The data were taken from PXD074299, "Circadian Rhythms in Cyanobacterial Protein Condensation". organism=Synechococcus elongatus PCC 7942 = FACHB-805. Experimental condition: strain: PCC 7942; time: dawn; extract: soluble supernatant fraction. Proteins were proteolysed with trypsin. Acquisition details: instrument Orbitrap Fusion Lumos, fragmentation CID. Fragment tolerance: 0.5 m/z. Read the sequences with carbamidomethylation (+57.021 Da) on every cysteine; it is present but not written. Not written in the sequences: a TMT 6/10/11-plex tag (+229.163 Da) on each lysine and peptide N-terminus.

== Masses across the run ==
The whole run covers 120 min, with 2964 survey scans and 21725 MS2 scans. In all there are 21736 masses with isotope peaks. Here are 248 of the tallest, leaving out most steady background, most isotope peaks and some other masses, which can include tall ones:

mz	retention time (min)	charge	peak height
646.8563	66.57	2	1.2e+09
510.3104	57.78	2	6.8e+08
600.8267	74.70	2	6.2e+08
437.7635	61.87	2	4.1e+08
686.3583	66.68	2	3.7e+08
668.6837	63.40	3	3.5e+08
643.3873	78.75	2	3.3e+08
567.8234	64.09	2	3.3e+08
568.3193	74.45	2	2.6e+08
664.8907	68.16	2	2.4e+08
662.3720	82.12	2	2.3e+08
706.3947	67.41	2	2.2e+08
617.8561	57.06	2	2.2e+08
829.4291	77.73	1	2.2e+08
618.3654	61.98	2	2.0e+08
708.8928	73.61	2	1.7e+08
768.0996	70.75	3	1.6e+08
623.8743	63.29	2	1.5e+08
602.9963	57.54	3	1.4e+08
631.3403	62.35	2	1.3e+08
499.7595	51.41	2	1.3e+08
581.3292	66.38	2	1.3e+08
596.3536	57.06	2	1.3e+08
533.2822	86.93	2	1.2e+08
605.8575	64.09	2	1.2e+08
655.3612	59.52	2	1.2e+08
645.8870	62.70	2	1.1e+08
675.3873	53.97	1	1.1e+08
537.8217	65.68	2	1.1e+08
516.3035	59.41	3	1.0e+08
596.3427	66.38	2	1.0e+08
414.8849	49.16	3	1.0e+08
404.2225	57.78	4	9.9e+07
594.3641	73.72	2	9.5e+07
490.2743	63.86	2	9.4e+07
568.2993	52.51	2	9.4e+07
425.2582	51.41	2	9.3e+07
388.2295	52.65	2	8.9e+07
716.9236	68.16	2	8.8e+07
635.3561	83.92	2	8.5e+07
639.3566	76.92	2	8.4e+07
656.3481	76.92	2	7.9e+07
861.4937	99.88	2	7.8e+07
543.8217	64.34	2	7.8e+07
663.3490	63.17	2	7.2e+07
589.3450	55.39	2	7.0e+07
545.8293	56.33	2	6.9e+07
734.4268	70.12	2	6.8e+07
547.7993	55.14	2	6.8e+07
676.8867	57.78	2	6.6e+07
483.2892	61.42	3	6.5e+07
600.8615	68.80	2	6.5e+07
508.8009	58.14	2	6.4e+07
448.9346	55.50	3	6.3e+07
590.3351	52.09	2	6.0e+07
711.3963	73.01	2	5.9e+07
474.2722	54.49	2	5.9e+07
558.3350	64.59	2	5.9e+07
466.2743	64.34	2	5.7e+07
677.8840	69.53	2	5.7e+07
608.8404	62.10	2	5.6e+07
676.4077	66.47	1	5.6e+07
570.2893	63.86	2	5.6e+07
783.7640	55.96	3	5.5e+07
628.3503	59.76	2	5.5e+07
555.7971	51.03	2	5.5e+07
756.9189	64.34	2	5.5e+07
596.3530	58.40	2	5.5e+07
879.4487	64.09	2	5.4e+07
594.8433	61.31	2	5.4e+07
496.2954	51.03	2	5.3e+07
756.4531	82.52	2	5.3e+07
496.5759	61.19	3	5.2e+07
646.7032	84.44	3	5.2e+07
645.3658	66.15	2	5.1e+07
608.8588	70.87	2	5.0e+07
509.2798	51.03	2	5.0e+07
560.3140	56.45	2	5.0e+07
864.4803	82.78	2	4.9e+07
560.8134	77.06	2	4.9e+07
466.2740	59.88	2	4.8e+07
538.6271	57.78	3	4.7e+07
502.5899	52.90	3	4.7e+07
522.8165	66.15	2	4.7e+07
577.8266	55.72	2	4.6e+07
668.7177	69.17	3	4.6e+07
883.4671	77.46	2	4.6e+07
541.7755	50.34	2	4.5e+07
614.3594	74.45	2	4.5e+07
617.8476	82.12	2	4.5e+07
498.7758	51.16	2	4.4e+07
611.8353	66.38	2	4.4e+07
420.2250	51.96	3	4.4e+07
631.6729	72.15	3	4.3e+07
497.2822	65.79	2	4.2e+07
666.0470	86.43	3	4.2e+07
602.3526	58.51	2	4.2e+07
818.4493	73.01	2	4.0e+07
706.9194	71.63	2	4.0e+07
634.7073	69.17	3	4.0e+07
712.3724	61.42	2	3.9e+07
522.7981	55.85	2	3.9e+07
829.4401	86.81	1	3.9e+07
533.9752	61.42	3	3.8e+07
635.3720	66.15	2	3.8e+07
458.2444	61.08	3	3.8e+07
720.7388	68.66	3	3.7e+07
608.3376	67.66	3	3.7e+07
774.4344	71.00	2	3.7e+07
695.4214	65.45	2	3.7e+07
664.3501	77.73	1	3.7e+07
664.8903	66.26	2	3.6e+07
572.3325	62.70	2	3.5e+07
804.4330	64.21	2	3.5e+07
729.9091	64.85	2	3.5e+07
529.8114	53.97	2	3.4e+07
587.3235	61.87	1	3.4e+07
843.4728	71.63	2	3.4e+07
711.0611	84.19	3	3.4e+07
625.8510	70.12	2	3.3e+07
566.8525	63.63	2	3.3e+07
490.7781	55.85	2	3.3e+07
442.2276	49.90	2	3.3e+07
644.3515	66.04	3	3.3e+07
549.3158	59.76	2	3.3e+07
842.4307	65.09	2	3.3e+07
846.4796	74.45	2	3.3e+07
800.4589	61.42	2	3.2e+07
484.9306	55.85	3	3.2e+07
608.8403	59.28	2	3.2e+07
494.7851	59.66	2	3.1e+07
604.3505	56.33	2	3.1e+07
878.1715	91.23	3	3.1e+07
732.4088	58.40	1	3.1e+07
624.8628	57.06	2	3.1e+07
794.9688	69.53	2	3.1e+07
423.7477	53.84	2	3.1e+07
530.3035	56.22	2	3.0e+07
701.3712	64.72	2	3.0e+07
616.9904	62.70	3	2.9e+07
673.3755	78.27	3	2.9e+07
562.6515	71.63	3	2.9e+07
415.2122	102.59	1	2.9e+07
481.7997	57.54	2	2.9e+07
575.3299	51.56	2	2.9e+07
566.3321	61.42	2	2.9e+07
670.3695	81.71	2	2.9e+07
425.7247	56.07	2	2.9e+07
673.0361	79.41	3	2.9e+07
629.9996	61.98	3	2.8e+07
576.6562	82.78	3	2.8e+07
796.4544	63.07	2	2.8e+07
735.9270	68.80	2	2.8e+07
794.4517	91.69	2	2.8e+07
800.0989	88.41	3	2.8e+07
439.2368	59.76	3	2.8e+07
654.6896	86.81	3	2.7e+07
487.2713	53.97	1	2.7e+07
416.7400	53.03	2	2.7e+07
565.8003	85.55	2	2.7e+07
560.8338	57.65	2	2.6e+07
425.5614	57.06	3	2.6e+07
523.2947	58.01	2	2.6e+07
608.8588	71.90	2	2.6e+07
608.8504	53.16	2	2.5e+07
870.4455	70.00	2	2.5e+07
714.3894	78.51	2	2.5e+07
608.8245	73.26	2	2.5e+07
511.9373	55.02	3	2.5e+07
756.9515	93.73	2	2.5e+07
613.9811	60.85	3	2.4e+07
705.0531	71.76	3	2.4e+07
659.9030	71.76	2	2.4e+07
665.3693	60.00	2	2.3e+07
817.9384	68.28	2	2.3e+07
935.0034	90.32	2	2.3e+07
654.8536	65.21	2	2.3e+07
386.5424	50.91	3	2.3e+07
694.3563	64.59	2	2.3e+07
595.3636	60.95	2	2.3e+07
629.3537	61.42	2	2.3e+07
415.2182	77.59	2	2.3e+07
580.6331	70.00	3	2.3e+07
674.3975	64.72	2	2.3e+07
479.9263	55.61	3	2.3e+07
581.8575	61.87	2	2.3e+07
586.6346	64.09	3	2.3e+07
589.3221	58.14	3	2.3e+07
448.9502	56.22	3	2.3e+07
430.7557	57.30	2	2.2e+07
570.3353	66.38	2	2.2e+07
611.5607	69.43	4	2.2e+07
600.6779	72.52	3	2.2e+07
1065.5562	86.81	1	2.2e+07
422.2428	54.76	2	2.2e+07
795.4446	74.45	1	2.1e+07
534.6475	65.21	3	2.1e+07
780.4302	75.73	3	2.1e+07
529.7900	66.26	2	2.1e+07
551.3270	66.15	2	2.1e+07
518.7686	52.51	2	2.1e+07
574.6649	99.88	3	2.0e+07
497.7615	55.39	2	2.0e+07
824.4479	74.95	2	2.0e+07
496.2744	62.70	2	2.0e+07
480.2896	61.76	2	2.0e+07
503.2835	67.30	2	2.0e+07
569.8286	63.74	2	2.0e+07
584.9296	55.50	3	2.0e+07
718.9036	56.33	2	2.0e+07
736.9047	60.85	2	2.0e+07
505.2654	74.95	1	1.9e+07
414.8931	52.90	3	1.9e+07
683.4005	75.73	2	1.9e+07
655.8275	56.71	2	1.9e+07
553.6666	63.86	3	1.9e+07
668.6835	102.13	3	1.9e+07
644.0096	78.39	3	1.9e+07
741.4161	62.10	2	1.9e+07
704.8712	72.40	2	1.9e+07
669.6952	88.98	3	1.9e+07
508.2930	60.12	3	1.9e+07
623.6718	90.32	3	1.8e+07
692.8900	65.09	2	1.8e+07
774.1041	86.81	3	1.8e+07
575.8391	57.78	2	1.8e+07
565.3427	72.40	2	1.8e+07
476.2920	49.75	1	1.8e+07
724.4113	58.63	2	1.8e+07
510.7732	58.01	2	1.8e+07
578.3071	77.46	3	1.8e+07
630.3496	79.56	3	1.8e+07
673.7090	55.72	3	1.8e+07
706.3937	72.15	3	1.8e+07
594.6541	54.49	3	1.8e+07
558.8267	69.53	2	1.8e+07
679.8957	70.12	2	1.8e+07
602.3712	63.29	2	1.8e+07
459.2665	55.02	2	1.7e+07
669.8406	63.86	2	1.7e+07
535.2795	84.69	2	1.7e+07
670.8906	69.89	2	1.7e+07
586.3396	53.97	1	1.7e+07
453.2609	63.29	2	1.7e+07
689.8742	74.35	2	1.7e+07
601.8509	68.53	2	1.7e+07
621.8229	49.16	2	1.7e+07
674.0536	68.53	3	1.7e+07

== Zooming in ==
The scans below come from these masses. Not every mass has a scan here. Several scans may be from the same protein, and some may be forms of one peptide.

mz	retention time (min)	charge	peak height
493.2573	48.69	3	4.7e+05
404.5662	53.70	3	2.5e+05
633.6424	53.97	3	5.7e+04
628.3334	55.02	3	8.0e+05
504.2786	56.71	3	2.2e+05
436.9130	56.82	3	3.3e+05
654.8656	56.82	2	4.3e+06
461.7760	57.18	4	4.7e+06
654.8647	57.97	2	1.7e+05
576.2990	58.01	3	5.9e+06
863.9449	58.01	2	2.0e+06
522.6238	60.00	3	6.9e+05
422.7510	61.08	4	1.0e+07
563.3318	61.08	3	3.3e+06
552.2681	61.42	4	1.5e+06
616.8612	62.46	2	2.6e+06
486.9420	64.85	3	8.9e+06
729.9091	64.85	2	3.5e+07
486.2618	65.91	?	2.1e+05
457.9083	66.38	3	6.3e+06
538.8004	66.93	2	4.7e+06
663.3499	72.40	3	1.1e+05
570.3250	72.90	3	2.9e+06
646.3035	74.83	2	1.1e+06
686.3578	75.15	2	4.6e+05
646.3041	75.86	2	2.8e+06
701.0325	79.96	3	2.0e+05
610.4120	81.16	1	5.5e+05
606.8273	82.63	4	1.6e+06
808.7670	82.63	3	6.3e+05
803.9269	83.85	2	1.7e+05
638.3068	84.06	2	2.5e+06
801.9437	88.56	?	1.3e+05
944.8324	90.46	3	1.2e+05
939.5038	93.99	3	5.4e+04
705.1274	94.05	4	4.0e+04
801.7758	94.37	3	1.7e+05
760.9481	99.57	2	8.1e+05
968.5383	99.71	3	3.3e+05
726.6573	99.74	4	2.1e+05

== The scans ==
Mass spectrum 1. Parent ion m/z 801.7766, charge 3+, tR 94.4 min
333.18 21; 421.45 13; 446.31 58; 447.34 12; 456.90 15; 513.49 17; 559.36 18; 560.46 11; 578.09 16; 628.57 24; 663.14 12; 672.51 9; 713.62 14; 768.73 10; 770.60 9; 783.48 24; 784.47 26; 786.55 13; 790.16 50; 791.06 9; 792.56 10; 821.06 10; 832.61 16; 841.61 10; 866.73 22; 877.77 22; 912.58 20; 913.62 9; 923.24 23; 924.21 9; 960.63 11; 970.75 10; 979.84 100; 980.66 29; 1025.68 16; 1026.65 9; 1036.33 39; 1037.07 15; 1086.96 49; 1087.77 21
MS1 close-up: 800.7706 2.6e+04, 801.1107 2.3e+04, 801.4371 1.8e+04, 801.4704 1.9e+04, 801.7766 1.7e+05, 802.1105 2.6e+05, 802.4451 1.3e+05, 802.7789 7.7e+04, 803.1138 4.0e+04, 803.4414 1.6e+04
Ions assigned:
y3: 333.18
y4: 446.31
y4 iso1: 447.34
y5: 559.36
b10^2+: 628.57
b11-18^2+: 663.14
y6: 672.51
b12-18^2+: 713.62
b5: 770.60
b13^2+: 786.55
y7: 832.61
b6: 841.61
b14^2+: 866.73
b7: 912.58
b7 iso1: 913.62
b15^2+: 923.24
y8: 960.63
b16-18^2+: 970.75
b16^2+: 979.84
b8: 1025.68
b8 iso1: 1026.65
b17^2+: 1036.33
b18^2+: 1086.96
Possible identities:
1. ADIQLAALETSTQCLILTGR (high)

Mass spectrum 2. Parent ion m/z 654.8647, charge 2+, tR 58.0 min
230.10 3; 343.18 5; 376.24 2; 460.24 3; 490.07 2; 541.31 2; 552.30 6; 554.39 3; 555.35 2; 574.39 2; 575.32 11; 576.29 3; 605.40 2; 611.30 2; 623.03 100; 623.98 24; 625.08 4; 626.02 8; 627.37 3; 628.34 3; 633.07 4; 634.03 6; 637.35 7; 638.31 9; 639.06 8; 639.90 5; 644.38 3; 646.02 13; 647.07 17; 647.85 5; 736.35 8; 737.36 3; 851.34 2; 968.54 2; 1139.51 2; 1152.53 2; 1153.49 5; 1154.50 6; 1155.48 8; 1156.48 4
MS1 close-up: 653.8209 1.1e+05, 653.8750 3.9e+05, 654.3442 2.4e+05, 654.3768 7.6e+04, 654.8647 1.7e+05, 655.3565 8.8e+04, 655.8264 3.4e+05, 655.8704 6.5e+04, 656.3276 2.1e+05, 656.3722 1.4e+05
Ions assigned:
y1: 376.24
y3: 575.32
y3 iso1: 576.29
b3: 605.40
precursor-18^2+: 646.02
Possible identities:
1. M[Oxidation]LDEQAK (fairly high)

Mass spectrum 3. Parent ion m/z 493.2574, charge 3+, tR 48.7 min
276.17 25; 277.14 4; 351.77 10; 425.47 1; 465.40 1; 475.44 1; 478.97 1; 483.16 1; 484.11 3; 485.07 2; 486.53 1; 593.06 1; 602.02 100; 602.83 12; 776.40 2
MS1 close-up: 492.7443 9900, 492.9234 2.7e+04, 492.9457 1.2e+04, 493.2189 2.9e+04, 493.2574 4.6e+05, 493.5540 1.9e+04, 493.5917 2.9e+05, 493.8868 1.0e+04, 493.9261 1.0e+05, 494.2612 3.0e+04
Ions assigned:
y2: 276.17
b4^2+: 351.77
b9^2+: 602.02
y7: 776.40
Possible identities:
1. SRNDQVGTDTR (fairly high)

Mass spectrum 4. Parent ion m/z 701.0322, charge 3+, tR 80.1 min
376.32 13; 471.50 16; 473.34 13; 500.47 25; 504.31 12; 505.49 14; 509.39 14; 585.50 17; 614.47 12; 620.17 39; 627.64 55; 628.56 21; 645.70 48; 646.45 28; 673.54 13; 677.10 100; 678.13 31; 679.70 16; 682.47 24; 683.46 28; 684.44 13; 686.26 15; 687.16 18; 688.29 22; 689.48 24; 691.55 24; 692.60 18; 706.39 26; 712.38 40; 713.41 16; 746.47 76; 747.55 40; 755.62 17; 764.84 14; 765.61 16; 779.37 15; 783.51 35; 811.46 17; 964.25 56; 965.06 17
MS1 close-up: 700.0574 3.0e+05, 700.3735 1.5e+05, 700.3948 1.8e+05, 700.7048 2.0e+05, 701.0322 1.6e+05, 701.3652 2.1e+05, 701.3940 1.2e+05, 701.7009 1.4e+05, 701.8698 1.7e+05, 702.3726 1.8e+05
Ions assigned:
b10^2+: 645.70
b4: 706.39
y5: 712.38
y5 iso1: 713.41
y6: 811.46
b15^2+: 964.25
Possible identities:
1. YAEIPTISDAVYM[Oxidation]QVR (low)

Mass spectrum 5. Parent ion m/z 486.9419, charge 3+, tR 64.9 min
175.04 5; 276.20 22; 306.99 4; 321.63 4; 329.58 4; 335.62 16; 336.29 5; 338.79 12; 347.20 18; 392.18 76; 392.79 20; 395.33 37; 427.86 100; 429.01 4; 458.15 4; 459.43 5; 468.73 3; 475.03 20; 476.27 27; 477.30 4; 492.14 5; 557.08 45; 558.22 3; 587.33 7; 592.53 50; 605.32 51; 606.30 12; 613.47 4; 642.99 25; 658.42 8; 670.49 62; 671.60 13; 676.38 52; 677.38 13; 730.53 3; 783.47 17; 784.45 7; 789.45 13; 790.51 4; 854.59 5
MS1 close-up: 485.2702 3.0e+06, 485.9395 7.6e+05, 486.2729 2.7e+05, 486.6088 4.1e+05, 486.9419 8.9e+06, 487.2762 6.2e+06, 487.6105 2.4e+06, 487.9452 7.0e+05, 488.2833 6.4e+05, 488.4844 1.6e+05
Ions assigned:
y1: 175.04
y2: 276.20
y6^2+: 338.79
y3: 347.20
b6^2+: 392.18
y7^2+: 395.33
b7^2+: 427.86
y4: 476.27
y4 iso1: 477.30
b9^2+: 557.08
y5-18: 587.33
b10^2+: 592.53
y5: 605.32
y5 iso1: 606.30
b11^2+: 642.99
y6-18: 658.42
b5: 670.49
b5 iso1: 671.60
y6: 676.38
y6 iso1: 677.38
b6: 783.47
b6 iso1: 784.45
y7: 789.45
y7 iso1: 790.51
b7: 854.59
Possible identities:
1. QAAGIIAEEATR (high)

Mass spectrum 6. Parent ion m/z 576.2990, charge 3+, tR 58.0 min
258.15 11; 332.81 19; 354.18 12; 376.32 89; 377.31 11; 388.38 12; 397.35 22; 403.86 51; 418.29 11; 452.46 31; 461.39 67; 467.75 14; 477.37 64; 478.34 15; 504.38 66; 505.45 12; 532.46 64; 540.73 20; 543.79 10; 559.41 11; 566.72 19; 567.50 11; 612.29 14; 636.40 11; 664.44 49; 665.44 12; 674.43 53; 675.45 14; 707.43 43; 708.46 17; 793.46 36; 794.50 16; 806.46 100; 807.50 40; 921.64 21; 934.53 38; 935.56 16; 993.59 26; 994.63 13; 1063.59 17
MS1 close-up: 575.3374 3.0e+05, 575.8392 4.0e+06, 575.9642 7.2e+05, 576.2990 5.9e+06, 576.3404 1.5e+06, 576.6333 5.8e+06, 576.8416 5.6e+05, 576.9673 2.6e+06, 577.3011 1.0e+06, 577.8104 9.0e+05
Ions assigned:
y3^2+: 332.81
b4^2+: 354.18
y1: 376.32
y1 iso1: 377.31
y4^2+: 397.35
b5^2+: 403.86
y5^2+: 461.39
b6^2+: 467.75
y2: 504.38
y2 iso1: 505.45
b7^2+: 532.46
b8^2+: 612.29
b3: 636.40
y3: 664.44
y3 iso1: 665.44
b4: 707.43
b4 iso1: 708.46
y4: 793.46
y4 iso1: 794.50
b5: 806.46
b5 iso1: 807.50
y5: 921.64
b6: 934.53
b6 iso1: 935.56
b7: 1063.59
Possible identities:
1. EYNAVQECQK (high)

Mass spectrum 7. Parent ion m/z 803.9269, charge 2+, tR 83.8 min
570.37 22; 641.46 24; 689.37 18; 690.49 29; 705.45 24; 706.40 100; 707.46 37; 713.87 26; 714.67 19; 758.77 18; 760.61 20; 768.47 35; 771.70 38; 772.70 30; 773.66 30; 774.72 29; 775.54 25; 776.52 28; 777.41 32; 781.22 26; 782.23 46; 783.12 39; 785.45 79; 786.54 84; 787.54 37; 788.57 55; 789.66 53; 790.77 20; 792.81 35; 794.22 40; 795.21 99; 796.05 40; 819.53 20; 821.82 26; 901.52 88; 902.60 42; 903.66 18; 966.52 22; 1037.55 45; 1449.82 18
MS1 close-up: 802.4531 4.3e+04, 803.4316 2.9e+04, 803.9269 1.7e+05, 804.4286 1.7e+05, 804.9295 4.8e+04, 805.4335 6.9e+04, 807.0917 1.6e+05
Ions assigned:
y5: 570.37
y6: 641.46
b4: 706.40
b4 iso1: 707.46
y7: 788.57
precursor-18^2+: 795.21
b5: 819.53
y8: 901.52
y8 iso1: 902.60
b6: 966.52
b7: 1037.55
Possible identities:
1. ETMDIFAPLANR (fairly high)

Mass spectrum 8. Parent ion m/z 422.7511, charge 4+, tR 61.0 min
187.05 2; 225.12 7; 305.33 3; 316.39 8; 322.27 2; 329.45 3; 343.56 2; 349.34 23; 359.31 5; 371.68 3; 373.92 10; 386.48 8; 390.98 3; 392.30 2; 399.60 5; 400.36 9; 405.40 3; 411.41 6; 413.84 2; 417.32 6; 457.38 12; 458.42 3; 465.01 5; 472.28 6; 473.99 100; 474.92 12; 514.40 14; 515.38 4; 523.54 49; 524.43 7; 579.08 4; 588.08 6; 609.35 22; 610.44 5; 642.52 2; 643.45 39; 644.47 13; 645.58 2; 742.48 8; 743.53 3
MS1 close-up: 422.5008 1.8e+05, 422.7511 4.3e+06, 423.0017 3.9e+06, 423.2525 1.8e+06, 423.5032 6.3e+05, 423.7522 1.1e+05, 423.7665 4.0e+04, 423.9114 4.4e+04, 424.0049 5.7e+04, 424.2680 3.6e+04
Ions assigned:
b1: 329.45
y9^3+: 349.34
y3: 359.31
y6^2+: 373.92
b2: 400.36
y7^2+: 417.32
b3: 457.38
b3 iso1: 458.42
y8^2+: 473.99
b4: 514.40
b4 iso1: 515.38
y9^2+: 523.54
y10^2+: 588.08
b5: 643.45
b5 iso1: 644.47
b6: 742.48
b6 iso1: 743.53
Possible identities:
1. VAGGEVLSHHIIAR (high)

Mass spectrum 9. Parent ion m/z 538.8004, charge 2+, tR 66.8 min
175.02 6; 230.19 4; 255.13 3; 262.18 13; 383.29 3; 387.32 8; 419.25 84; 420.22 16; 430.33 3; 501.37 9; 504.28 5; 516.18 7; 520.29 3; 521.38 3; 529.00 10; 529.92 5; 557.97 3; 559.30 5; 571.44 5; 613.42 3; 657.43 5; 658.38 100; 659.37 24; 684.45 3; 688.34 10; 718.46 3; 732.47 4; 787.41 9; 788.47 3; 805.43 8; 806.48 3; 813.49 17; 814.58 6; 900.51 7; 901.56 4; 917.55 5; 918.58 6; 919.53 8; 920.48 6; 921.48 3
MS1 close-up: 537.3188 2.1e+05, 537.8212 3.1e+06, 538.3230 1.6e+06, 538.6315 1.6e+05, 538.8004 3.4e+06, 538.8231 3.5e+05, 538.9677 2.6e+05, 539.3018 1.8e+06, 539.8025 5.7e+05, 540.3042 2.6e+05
Ions assigned:
y1: 175.02
y2-17: 255.13
y3: 419.25
y3 iso1: 420.22
b2: 430.33
y4-18: 516.18
b4: 658.38
b4 iso1: 659.37
y6: 718.46
b5-18: 787.41
b5-18 iso1: 788.47
b5: 805.43
b5 iso1: 806.48
Possible identities:
1. EALDFPR (high)

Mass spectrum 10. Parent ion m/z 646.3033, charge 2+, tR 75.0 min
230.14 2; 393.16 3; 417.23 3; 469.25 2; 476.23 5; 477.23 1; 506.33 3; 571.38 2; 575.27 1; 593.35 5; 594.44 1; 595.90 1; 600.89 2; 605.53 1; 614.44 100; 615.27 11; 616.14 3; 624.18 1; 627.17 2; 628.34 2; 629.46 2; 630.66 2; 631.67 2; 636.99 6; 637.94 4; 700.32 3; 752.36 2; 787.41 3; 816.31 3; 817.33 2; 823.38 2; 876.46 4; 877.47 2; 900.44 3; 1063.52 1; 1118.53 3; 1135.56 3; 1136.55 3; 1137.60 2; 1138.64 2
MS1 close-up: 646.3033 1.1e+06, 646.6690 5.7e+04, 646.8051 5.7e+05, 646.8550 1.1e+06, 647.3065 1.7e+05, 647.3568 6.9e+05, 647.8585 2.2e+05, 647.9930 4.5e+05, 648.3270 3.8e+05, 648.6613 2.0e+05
Ions assigned:
y3: 469.25
b2: 476.23
b2 iso1: 477.23
y6: 816.31
y6 iso1: 817.33
b5: 823.38
Possible identities:
1. MDAM[Oxidation]EFFR (fairly high)

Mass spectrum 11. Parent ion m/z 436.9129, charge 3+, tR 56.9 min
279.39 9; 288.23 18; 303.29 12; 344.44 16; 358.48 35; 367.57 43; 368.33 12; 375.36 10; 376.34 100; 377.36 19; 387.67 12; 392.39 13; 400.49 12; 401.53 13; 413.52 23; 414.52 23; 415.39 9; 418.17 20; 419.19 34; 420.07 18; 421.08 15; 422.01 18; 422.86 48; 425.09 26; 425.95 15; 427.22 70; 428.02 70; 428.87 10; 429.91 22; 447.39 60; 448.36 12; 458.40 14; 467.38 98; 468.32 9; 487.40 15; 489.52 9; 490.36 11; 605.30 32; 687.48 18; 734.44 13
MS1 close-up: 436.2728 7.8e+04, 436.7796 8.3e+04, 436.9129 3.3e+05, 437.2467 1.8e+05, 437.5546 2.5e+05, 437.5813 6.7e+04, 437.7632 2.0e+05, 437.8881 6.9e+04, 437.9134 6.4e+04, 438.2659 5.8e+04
Ions assigned:
b4^2+: 367.57
y1: 376.34
b5-18^2+: 422.86
y2: 447.39
y2 iso1: 448.36
b2: 490.36
b3: 605.30
b4: 734.44
Possible identities:
1. M[Oxidation]LDEQAK (high)

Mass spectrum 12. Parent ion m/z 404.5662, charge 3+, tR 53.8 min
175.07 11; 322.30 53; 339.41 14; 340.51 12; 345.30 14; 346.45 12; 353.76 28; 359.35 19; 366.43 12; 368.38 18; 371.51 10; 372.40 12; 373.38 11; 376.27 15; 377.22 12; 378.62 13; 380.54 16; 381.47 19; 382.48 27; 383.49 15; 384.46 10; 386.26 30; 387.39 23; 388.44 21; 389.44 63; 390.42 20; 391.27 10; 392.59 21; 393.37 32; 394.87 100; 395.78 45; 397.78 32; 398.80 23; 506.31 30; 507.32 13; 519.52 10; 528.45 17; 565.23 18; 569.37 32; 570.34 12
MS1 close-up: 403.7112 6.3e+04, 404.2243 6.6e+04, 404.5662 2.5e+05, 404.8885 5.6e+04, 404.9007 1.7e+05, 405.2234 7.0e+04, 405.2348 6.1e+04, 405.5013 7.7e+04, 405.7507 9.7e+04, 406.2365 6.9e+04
Ions assigned:
y1: 175.07
y2: 322.30
b4^2+: 353.76
y3-17: 376.27
y3: 393.37
y4: 506.31
y4 iso1: 507.32
b7^2+: 519.52
b3: 569.37
b3 iso1: 570.34
Possible identities:
1. TTHHLAFR (high)

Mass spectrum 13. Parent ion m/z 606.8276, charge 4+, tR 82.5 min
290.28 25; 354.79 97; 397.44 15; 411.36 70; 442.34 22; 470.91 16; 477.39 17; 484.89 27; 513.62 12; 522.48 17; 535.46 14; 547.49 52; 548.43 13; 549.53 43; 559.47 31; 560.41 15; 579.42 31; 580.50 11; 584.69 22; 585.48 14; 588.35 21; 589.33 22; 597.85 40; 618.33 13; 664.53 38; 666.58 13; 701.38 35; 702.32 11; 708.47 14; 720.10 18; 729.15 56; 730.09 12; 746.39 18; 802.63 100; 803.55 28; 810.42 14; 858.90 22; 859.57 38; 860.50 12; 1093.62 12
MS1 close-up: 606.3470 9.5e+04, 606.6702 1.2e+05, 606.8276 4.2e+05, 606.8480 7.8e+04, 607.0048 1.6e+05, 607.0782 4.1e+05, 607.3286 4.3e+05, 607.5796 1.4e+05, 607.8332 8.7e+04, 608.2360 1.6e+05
Ions assigned:
b3^2+: 290.28
b4^2+: 354.79
b5^2+: 411.36
b2: 442.34
b6^2+: 484.89
y14^3+: 535.46
y10^2+: 547.49
b7^2+: 549.53
b3: 579.42
b3 iso1: 580.50
y6: 618.33
y12^2+: 664.53
b9^2+: 666.58
b4: 708.47
y13-18^2+: 720.10
y13^2+: 729.15
y7: 746.39
y14^2+: 802.63
y15^2+: 858.90
y8: 859.57
y8 iso1: 860.50
y10: 1093.62
Possible identities:
1. VLHELFEAYPHLQAVSEGR (high)

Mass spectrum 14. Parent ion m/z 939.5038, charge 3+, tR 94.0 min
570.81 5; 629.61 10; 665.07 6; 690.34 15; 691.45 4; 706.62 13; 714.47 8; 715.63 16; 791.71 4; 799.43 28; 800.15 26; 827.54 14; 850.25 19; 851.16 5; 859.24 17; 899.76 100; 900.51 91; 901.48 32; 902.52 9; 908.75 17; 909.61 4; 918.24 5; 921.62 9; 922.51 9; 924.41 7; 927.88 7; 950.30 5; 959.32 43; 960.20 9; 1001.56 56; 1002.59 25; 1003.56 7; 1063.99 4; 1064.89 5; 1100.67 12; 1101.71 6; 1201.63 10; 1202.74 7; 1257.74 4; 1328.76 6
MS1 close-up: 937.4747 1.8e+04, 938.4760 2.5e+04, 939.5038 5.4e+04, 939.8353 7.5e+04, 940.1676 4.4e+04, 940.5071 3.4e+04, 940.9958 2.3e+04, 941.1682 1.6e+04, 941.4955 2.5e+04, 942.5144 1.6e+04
Ions assigned:
b11^2+: 629.61
b12^2+: 665.07
y6: 690.34
y6 iso1: 691.45
b13-18^2+: 706.62
b6: 714.47
b13^2+: 715.63
b14-18^2+: 799.43
b15-18^2+: 850.25
b15^2+: 859.24
b16-18^2+: 899.76
y8: 900.51
y8 iso1: 901.48
b16^2+: 908.75
b17-18^2+: 950.30
b17^2+: 959.32
y9: 1001.56
y9 iso1: 1002.59
y10: 1100.67
y10 iso1: 1101.71
y11: 1201.63
y11 iso1: 1202.74
b11: 1257.74
b12: 1328.76
Possible identities:
1. AVEGGAPISFVATWTVTPLPADMTR (fairly high)

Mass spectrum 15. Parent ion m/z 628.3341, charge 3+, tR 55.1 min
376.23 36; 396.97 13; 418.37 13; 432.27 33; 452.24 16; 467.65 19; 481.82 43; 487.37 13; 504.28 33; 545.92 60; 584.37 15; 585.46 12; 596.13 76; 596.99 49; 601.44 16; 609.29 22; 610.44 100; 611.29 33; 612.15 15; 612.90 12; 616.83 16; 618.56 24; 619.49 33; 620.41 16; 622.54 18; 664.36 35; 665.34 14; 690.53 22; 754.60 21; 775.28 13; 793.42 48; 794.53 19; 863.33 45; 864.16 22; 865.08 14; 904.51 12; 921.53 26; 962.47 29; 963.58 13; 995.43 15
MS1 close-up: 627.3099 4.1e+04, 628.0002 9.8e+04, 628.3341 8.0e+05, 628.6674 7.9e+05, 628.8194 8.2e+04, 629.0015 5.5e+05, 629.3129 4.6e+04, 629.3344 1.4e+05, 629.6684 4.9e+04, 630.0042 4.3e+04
Compared with scan 6, the neutral mass is about 156.11 Da heavier. Recurring here: that scan's y1, y2, y3, y4 and y5. Moved by the same mass, divided by the ion's charge: scan 6's b4 to 863.33 (b5 here), b4^2+ to 432.27 (b5^2+ here), b5 to 962.47 (b6 here), b5^2+ to 481.82 (b6^2+ here), b6^2+ to 545.92 (b7^2+ here).
Ions assigned:
y1: 376.23
b5^2+: 432.27
y5-18^2+: 452.24
b6^2+: 481.82
y2: 504.28
b7^2+: 545.92
b8-18^2+: 601.44
b8^2+: 610.44
precursor-18^3+: 622.54
y3: 664.36
y3 iso1: 665.34
b9^2+: 690.53
b10^2+: 754.60
b4-17 or y4-18: 775.28
y4: 793.42
y4 iso1: 794.53
b5: 863.33
b5 iso1: 864.16
y5: 921.53
b6: 962.47
b6 iso1: 963.58
Possible identities:
1. REYNAVQECQK (high)

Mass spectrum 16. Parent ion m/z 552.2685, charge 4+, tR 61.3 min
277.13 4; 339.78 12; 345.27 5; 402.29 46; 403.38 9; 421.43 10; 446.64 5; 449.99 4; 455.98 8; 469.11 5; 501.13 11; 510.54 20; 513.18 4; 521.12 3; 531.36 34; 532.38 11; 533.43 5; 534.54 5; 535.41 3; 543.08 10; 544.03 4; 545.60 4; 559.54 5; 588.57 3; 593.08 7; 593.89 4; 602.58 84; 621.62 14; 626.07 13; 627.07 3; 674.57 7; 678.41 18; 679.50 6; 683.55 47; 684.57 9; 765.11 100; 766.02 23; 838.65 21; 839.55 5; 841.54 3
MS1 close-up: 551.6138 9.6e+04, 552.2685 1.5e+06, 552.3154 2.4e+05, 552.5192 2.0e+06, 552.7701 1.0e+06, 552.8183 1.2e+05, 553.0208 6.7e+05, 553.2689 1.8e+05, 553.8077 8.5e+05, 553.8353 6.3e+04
Ions assigned:
y6^2+: 339.78
y3: 345.27
y4: 402.29
y4 iso1: 403.38
y7^2+: 421.43
b9^3+: 455.98
b10^3+: 510.54
y5: 531.36
y5 iso1: 532.38
b13^3+ or y15^3+: 621.62
y6: 678.41
y6 iso1: 679.50
b9^2+: 683.55
b10^2+: 765.11
b11^2+: 838.65
y7: 841.54
Possible identities:
1. NHEPHQETYYFEGGIR (fairly high)

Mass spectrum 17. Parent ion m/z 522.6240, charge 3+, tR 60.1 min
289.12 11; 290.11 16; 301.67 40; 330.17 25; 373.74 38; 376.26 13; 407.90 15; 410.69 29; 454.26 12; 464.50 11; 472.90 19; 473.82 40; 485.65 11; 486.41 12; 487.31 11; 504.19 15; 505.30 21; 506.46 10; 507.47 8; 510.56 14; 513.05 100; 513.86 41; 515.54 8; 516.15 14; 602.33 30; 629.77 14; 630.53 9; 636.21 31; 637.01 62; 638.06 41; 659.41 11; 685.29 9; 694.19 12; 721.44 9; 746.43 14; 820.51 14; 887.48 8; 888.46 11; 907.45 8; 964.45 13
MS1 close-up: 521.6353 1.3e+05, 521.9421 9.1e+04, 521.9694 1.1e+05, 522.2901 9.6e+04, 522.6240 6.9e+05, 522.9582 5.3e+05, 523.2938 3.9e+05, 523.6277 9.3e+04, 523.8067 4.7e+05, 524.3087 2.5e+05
Ions assigned:
y3^2+: 301.67
y4^2+: 330.17
y5^2+: 373.74
y1: 376.26
b5^2+: 410.69
b6^2+: 454.26
b7-18^2+: 473.82
y2: 505.30
y3: 602.33
y4: 659.41
b4: 721.44
y5: 746.43
b5: 820.51
b6: 907.45
b7: 964.45
Possible identities:
1. AEQYVSGPEK (high)

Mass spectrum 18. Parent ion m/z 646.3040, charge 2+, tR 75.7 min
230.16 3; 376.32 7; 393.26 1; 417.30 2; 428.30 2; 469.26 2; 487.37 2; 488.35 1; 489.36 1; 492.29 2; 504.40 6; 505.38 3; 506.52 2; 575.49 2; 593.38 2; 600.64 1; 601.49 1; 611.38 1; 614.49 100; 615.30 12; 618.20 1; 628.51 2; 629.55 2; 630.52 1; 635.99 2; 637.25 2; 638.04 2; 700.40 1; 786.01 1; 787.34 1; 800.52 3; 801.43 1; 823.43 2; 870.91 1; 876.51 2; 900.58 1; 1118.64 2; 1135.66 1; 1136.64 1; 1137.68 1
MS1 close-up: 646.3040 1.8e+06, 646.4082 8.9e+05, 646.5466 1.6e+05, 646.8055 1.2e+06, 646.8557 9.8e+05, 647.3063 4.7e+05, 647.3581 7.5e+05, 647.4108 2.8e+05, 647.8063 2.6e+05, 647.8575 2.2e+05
Ions assigned:
y6: 800.52
y6 iso1: 801.43
Possible identities:
1. M[Oxidation]DAMEFFR (fairly high)

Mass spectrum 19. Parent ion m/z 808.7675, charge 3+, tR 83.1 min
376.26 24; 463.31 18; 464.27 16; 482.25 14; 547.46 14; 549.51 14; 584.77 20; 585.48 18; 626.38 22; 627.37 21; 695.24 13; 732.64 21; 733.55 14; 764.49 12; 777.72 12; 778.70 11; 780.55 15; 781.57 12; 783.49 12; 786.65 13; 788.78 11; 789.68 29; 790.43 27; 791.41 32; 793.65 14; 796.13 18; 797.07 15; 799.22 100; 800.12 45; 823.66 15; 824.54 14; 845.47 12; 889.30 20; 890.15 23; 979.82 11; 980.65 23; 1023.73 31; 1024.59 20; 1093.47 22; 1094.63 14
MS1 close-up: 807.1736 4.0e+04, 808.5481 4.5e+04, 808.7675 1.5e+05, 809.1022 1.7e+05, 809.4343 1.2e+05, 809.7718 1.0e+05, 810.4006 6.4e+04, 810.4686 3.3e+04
Ions assigned:
y10^2+ or y5: 547.46
b7^2+: 549.51
b8^2+: 584.77
b11^2+: 783.49
b16-18^2+: 1023.73
y10: 1093.47
y10 iso1: 1094.63
Possible identities:
1. VLHELFEAYPHLQAVSEGR (fairly high)

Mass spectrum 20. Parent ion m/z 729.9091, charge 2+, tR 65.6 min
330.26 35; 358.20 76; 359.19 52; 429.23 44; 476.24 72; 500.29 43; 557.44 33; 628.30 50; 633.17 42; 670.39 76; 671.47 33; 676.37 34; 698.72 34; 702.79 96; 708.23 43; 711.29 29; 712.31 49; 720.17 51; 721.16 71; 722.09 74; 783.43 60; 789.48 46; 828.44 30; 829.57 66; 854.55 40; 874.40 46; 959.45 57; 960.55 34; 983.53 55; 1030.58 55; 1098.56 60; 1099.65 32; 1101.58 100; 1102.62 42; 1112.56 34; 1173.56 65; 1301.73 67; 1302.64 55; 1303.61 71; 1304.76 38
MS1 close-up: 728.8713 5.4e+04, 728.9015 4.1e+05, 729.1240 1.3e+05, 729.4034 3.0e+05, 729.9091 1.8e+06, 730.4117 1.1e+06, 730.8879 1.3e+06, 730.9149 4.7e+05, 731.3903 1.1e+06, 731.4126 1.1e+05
The same neutral mass as scan 5, in a different charge state. The peaks in common include that scan's b5, b6, b7, y4, y6 and y7.
Ions assigned:
a1: 330.26
b1: 358.20
b2: 429.23
y4: 476.24
b3: 500.29
b4: 557.44
b5: 670.39
b5 iso1: 671.47
y6: 676.37
precursor-18^2+: 721.16
b6: 783.43
y7: 789.48
b7: 854.55
y9: 959.45
y9 iso1: 960.55
b8: 983.53
y10: 1030.58
y11: 1101.58
y11 iso1: 1102.62
b9: 1112.56
Possible identities:
1. QAAGIIAEEATR (high)

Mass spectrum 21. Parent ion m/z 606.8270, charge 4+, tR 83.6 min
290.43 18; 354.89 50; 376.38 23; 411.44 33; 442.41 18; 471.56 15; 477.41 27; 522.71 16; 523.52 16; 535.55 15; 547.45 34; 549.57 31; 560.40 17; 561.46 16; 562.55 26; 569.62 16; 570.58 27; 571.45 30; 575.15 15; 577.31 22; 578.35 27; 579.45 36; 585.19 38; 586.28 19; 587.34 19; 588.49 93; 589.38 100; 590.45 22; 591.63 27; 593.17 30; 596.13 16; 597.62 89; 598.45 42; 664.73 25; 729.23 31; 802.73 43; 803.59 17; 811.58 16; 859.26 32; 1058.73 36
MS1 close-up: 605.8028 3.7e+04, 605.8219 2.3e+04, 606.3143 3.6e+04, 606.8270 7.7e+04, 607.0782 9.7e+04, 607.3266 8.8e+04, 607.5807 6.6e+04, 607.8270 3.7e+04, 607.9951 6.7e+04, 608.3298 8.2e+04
The same precursor as scan 13. Shared peaks include scan 13's b4^2+, b5^2+, b7^2+, y12^2+, y13^2+, y14^2+, y14^3+ and y15^2+.
Ions assigned:
b3^2+: 290.43
b4^2+: 354.89
b5^2+: 411.44
b2: 442.41
y14^3+: 535.55
y5 or y10^2+: 547.45
b7^2+: 549.57
b3: 579.45
b8^2+: 585.19
y12^2+: 664.73
y13^2+: 729.23
y14^2+: 802.73
y15^2+: 859.26
Possible identities:
1. VLHELFEAYPHLQAVSEGR (high)

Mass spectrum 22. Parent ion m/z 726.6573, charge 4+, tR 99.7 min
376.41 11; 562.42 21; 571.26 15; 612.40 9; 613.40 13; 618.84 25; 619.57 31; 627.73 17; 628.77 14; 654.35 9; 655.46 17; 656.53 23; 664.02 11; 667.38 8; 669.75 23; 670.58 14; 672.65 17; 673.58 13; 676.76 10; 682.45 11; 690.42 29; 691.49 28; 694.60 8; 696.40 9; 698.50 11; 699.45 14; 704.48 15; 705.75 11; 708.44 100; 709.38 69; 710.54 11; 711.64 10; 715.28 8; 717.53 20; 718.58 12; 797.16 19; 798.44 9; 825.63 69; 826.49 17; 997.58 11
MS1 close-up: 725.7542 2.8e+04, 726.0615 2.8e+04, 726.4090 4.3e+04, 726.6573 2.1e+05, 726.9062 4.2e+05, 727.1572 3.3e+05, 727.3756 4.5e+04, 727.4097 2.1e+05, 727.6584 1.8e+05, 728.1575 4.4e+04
Ions assigned:
y1: 376.41
b5: 667.38
y13^2+: 797.16
b6: 798.44
y14^2+: 825.63
Possible identities:
1. PIAVGMIETLGFPAVVEAADAM[Oxidation]VK (low)

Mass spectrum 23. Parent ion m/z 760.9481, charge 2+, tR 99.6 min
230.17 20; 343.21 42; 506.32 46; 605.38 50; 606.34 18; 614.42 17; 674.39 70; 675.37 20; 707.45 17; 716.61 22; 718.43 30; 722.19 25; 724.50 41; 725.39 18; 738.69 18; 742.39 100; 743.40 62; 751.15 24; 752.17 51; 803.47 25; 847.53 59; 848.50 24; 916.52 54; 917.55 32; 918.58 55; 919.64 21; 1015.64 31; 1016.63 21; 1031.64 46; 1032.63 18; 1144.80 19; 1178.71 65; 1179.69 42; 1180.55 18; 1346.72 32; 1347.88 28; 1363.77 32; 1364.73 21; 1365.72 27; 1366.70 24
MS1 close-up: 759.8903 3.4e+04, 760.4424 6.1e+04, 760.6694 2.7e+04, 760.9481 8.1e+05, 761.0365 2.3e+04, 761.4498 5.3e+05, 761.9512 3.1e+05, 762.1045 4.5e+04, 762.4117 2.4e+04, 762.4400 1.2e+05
Ions assigned:
b1: 343.21
b2: 506.32
b3: 605.38
b3 iso1: 606.34
y6: 674.39
y6 iso1: 675.37
b4: 718.43
precursor-18^2+: 752.17
y7: 803.47
b5: 847.53
b5 iso1: 848.50
y8: 916.52
y8 iso1: 917.55
b6: 918.58
b6 iso1: 919.64
y9: 1015.64
y9 iso1: 1016.63
b7: 1031.64
b7 iso1: 1032.63
b8: 1144.80
y10: 1178.71
y10 iso1: 1179.69
b10: 1346.72
b10 iso1: 1347.88
Possible identities:
1. LYVLEAILSDR (high)

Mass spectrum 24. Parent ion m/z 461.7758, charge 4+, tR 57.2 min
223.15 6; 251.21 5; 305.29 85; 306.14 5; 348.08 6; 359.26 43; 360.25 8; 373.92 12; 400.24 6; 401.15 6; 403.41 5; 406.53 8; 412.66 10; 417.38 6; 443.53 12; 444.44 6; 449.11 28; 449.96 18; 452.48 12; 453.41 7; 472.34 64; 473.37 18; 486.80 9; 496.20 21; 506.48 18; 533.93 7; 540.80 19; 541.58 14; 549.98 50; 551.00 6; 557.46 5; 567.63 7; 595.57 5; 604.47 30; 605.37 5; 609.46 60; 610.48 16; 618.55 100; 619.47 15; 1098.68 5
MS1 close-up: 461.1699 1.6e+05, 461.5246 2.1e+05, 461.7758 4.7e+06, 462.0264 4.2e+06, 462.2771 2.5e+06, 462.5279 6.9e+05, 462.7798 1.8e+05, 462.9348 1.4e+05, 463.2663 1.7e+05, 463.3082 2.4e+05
Relative to scan 8, the neutral mass is about 156.10 Da heavier. Shared peaks include that scan's y3, y6^2+ and y7^2+.
Ions assigned:
y5^2+: 305.29
y3: 359.26
y3 iso1: 360.25
y6^2+: 373.92
b6^2+: 400.24
b10^3+: 412.66
y7^2+: 417.38
y4: 472.34
y4 iso1: 473.37
b12^3+: 496.20
b8^2+: 506.48
b13^3+: 533.93
b9-18^2+: 540.80
b9^2+: 549.98
b14^3+: 557.46
y5: 609.46
y5 iso1: 610.48
b10^2+: 618.55
b9: 1098.68
Possible identities:
1. RVAGGEVLSHHIIAR (high)

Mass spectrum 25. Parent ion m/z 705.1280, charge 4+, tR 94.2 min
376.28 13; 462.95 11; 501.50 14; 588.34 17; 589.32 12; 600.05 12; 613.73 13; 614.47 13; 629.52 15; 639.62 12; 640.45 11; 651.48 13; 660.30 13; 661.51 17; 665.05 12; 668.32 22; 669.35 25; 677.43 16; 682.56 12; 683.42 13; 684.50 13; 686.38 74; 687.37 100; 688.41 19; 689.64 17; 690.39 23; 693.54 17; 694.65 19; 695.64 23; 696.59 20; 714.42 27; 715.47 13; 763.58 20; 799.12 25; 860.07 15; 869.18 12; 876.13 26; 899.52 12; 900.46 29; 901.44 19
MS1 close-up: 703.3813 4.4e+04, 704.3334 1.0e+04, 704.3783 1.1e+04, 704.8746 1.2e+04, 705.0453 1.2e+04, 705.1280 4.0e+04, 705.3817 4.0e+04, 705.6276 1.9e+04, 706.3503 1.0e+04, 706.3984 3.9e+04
Ions assigned:
b12^2+: 665.05
a6: 686.38
y6: 690.39
y12^2+: 694.65
b6: 714.42
y8: 900.46
y8 iso1: 901.44
Possible identities:
1. AVEGGAPISFVATWTVTPLPADMTR with an M+1 precursor (low)

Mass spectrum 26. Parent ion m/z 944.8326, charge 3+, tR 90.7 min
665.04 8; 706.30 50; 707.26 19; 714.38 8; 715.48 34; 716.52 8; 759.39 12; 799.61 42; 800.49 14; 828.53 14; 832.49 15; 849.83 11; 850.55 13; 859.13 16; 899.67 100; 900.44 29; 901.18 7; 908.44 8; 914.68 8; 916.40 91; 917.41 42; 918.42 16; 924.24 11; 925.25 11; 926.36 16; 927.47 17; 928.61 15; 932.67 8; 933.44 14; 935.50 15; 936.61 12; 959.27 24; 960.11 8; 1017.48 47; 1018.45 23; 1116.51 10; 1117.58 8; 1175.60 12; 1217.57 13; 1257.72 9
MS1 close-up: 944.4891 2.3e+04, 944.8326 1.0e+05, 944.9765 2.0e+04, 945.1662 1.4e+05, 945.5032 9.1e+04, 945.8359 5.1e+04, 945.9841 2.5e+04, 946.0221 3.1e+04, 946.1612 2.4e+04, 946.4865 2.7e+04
Against scan 14, this peptide measures about 15.99 Da heavier. The peaks in common include scan 14's b6, b11, b12^2+, b13^2+, b15^2+, b16^2+ and b17^2+. Shifted by that mass: that scan's y6 to 706.30, y8 to 916.40, y9 to 1017.48, y10 to 1116.51, y11 to 1217.57.
Ions assigned:
b12^2+: 665.04
y6: 706.30
y6 iso1: 707.26
b6: 714.38
b13^2+: 715.48
b14-18^2+: 799.61
b15^2+: 859.13
b16-18^2+: 899.67
b16^2+: 908.44
y8: 916.40
y8 iso1: 917.41
b17^2+: 959.27
y9: 1017.48
y9 iso1: 1018.45
y10: 1116.51
y10 iso1: 1117.58
y11: 1217.57
b11: 1257.72
Possible identities:
1. AVEGGAPISFVATWTVTPLPADM[Oxidation]TR (fairly high)

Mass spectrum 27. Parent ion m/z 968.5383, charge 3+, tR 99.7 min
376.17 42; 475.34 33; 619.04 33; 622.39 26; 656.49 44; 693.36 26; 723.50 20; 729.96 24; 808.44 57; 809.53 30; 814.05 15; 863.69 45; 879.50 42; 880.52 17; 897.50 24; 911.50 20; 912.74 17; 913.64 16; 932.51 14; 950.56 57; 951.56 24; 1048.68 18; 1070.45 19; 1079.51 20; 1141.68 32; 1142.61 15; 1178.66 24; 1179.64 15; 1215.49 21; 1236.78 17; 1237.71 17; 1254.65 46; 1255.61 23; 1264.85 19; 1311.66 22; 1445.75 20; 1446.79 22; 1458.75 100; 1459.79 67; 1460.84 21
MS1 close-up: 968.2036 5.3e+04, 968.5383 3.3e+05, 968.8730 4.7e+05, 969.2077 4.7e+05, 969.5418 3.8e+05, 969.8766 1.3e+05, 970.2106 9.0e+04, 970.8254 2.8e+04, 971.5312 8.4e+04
Ions assigned:
y1: 376.17
y2: 475.34
y3: 622.39
b11^2+: 656.49
y4: 693.36
y12^2+: 723.50
b12^2+: 729.96
y5: 808.44
y5 iso1: 809.53
b14^2+: 814.05
b15^2+: 863.69
y6: 879.50
y6 iso1: 880.52
b7: 911.50
y16^2+ or y7-18: 932.51
y7: 950.56
y7 iso1: 951.56
b19^2+: 1048.68
y8: 1079.51
b9 or b21^2+: 1141.68
y9: 1178.66
y9 iso1: 1179.64
b22^2+: 1215.49
b10-18: 1236.78
b10-17: 1237.71
b10: 1254.65
b10 iso1: 1255.61
b23^2+: 1264.85
b11: 1311.66
y12: 1445.75
y12 iso1: 1446.79
b12: 1458.75
b12 iso1: 1459.79
Possible identities:
1. PIAVGMIETLGFPAVVEAADAM[Oxidation]VK (high)

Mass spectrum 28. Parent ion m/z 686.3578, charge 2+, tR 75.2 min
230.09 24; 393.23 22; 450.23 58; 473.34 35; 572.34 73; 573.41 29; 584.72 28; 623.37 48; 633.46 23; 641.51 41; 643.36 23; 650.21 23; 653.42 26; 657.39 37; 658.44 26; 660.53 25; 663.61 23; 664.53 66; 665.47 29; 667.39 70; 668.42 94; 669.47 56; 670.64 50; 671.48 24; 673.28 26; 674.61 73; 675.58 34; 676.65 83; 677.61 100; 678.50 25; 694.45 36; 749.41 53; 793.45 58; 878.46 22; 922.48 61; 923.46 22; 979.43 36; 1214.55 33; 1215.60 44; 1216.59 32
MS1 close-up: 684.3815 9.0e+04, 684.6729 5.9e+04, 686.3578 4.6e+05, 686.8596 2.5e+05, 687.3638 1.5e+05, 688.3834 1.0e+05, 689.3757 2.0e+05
Ions assigned:
b1: 393.23
y3: 450.23
b3: 623.37
precursor-18^2+: 677.61
b4: 694.45
y6: 749.41
b5: 793.45
y7: 878.46
b6: 922.48
b6 iso1: 923.46
y8: 979.43
Possible identities:
1. YTEAVEQFR (high)

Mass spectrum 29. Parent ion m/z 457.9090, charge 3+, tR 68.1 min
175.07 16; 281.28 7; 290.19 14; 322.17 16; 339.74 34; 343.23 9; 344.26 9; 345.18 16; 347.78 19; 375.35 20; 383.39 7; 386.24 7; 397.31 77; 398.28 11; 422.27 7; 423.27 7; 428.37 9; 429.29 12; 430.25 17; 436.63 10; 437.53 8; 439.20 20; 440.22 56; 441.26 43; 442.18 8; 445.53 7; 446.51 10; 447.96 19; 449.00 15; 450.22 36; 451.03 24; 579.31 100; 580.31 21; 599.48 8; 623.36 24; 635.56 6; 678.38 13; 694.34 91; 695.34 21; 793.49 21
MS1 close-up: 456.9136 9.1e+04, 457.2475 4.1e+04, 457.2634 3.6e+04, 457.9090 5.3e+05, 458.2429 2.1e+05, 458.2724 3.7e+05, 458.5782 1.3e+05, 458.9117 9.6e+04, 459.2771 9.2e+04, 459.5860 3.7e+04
Same neutral mass as scan 28, at another charge, but 7 min earlier. The peaks in common include that scan's b3, b4, b5 and y3.
Ions assigned:
y1: 175.07
y4-18^2+: 281.28
y4^2+: 290.19
y2: 322.17
y5^2+: 339.74
b4^2+: 347.78
y6^2+: 375.35
b5^2+: 397.31
y7^2+: 440.22
y3: 450.22
y4: 579.31
y4 iso1: 580.31
b8^2+: 599.48
b3: 623.36
y5: 678.38
b4: 694.34
b4 iso1: 695.34
b5: 793.49
Possible identities:
1. YTEAVEQFR (high)

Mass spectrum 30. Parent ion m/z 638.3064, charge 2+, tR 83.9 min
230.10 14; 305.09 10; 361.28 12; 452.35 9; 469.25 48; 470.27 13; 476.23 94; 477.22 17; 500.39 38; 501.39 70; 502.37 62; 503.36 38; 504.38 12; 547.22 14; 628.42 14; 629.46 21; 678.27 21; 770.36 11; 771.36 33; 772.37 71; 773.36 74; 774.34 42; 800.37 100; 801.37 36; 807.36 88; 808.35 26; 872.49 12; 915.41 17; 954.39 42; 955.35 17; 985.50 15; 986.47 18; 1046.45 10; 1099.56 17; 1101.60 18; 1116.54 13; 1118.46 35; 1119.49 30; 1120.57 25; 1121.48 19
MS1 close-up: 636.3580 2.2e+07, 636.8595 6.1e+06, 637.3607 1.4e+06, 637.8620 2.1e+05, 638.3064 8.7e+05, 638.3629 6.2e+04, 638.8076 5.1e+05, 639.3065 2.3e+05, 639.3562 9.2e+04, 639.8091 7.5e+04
Relative to scan 10, the neutral mass is about 15.99 Da lighter. Shared peaks include scan 10's b2 and y3. Shifted by that mass: scan 10's b5 to 807.36, y6 to 800.37.
Ions assigned:
y2-17: 305.09
b1: 361.28
y3: 469.25
y3 iso1: 470.27
b2: 476.23
b2 iso1: 477.22
b3: 547.22
precursor-18^2+: 629.46
b4: 678.27
y6: 800.37
y6 iso1: 801.37
b5: 807.36
b5 iso1: 808.35
y7: 915.41
b6: 954.39
b6 iso1: 955.35
b7: 1101.60
Possible identities:
1. MDAMEFFR (high)

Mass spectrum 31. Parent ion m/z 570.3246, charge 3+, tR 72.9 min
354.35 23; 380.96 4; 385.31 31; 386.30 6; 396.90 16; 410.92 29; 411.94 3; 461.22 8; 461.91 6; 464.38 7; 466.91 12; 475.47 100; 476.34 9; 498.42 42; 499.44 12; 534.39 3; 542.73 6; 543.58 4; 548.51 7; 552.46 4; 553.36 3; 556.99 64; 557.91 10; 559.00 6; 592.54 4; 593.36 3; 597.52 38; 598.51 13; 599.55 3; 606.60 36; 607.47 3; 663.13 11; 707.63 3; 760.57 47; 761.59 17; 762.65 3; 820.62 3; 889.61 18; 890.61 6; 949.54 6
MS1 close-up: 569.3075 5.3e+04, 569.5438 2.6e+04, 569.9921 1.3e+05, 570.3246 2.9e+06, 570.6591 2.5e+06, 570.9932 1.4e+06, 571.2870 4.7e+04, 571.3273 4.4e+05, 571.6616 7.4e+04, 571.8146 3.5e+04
Ions assigned:
b4^2+: 354.35
y6^2+: 380.96
y3: 385.31
y3 iso1: 386.30
b5^2+: 410.92
b2: 464.38
b6^2+: 475.47
y4: 498.42
y4 iso1: 499.44
b7^2+: 556.99
y5: 597.52
y5 iso1: 598.51
b8^2+: 606.60
b9^2+: 663.13
y6: 760.57
y6 iso1: 761.59
b5: 820.62
y7: 889.61
y7 iso1: 890.61
b6: 949.54
Possible identities:
1. PHENLEYVLPIR (high)

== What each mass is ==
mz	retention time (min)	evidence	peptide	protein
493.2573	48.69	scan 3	SRNDQVGTDTR	argH
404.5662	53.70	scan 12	TTHHLAFR	cpcS
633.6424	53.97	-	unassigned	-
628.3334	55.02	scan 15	REYNAVQECQK	rpsB
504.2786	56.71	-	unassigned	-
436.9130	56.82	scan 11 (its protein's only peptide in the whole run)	M[Oxidation]LDEQAK	ORF1 (rests on one peptide)
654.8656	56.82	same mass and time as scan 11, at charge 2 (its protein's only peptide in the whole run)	M[Oxidation]LDEQAK	ORF1 (rests on one peptide)
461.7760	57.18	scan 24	RVAGGEVLSHHIIAR	ccmK2
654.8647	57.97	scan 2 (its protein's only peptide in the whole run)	M[Oxidation]LDEQAK	ORF1 (rests on one peptide)
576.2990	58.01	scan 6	EYNAVQECQK	rpsB
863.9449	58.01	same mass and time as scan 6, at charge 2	EYNAVQECQK	rpsB
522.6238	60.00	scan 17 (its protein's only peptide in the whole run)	AEQYVSGPEK	protein O-GlcNAc transferase (Q31S86) (rests on one peptide)
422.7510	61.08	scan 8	VAGGEVLSHHIIAR	ccmK2
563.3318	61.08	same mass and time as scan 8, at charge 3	VAGGEVLSHHIIAR	ccmK2
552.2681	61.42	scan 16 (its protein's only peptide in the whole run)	NHEPHQETYYFEGGIR	DNA gyrase subunit B (Q8GIT7) (rests on one peptide)
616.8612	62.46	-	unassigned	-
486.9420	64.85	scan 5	QAAGIIAEEATR	rpsB
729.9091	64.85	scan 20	QAAGIIAEEATR	rpsB
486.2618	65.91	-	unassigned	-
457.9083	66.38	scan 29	YTEAVEQFR	ccmK2
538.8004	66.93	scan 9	EALDFPR	DRTGG domain-containing protein (Q31PX6)
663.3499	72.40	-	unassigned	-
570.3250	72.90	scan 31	PHENLEYVLPIR	ccmK2
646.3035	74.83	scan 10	MDAM[Oxidation]EFFR	cpcS
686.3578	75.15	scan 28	YTEAVEQFR	ccmK2
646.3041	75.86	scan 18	M[Oxidation]DAMEFFR	cpcS
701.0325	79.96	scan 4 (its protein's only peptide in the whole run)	YAEIPTISDAVYM[Oxidation]QVR (uncertain)	Tic20 family protein (Q31RU5), if the peptide is right (rests on one peptide)
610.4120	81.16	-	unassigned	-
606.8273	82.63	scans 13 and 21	VLHELFEAYPHLQAVSEGR	Single-stranded nucleic acid binding R3H (Q31MS1)
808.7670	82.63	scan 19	VLHELFEAYPHLQAVSEGR	Single-stranded nucleic acid binding R3H (Q31MS1)
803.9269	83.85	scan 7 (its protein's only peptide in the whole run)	ETMDIFAPLANR	Metal dependent phosphohydrolase (Q31NG2) (rests on one peptide)
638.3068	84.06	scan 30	MDAMEFFR	cpcS
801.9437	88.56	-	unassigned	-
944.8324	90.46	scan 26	AVEGGAPISFVATWTVTPLPADM[Oxidation]TR	Uncharacterized protein (Q31PX7)
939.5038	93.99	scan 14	AVEGGAPISFVATWTVTPLPADMTR	Uncharacterized protein (Q31PX7)
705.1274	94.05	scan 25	AVEGGAPISFVATWTVTPLPADMTR with an M+1 precursor (uncertain)	Uncharacterized protein (Q31PX7), if the peptide is right
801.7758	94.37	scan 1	ADIQLAALETSTQCLILTGR	DRTGG domain-containing protein (Q31PX6)
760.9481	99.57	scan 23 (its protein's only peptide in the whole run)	LYVLEAILSDR	Malonyl CoA-acyl carrier protein transacylase (Q31N83) (rests on one peptide)
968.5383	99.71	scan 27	PIAVGMIETLGFPAVVEAADAM[Oxidation]VK	ccmK2
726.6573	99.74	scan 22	PIAVGMIETLGFPAVVEAADAM[Oxidation]VK (uncertain)	ccmK2, if the peptide is right

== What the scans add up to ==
- Scans 1 and 9: 2 peptides of DRTGG domain-containing protein (Synpcc7942_0863, Q31PX6). These scans cover residues 298-317 and 373-379 of its 393 residues.
- Scans 5, 6, 15 and 20: 3 peptides of Small ribosomal subunit protein uS2 (rpsB, Q31K59). These scans cover residues 75-86 and 168-178 of its 251 residues.
- Scans 8, 24, 27, 28, 29 and 31: 5 peptides of Carboxysome shell protein CcmK2 (ccmK2, Q03511). These scans cover residues 2-25 and 66-101 of its 102 residues. Scan 22 may belong here too.
- Scans 10, 12, 18 and 30: 2 peptides of Chromophore lyase CpcS/CpeS (cpcS, Q31LK8). These scans cover residues 1-8 and 19-26 of its 193 residues.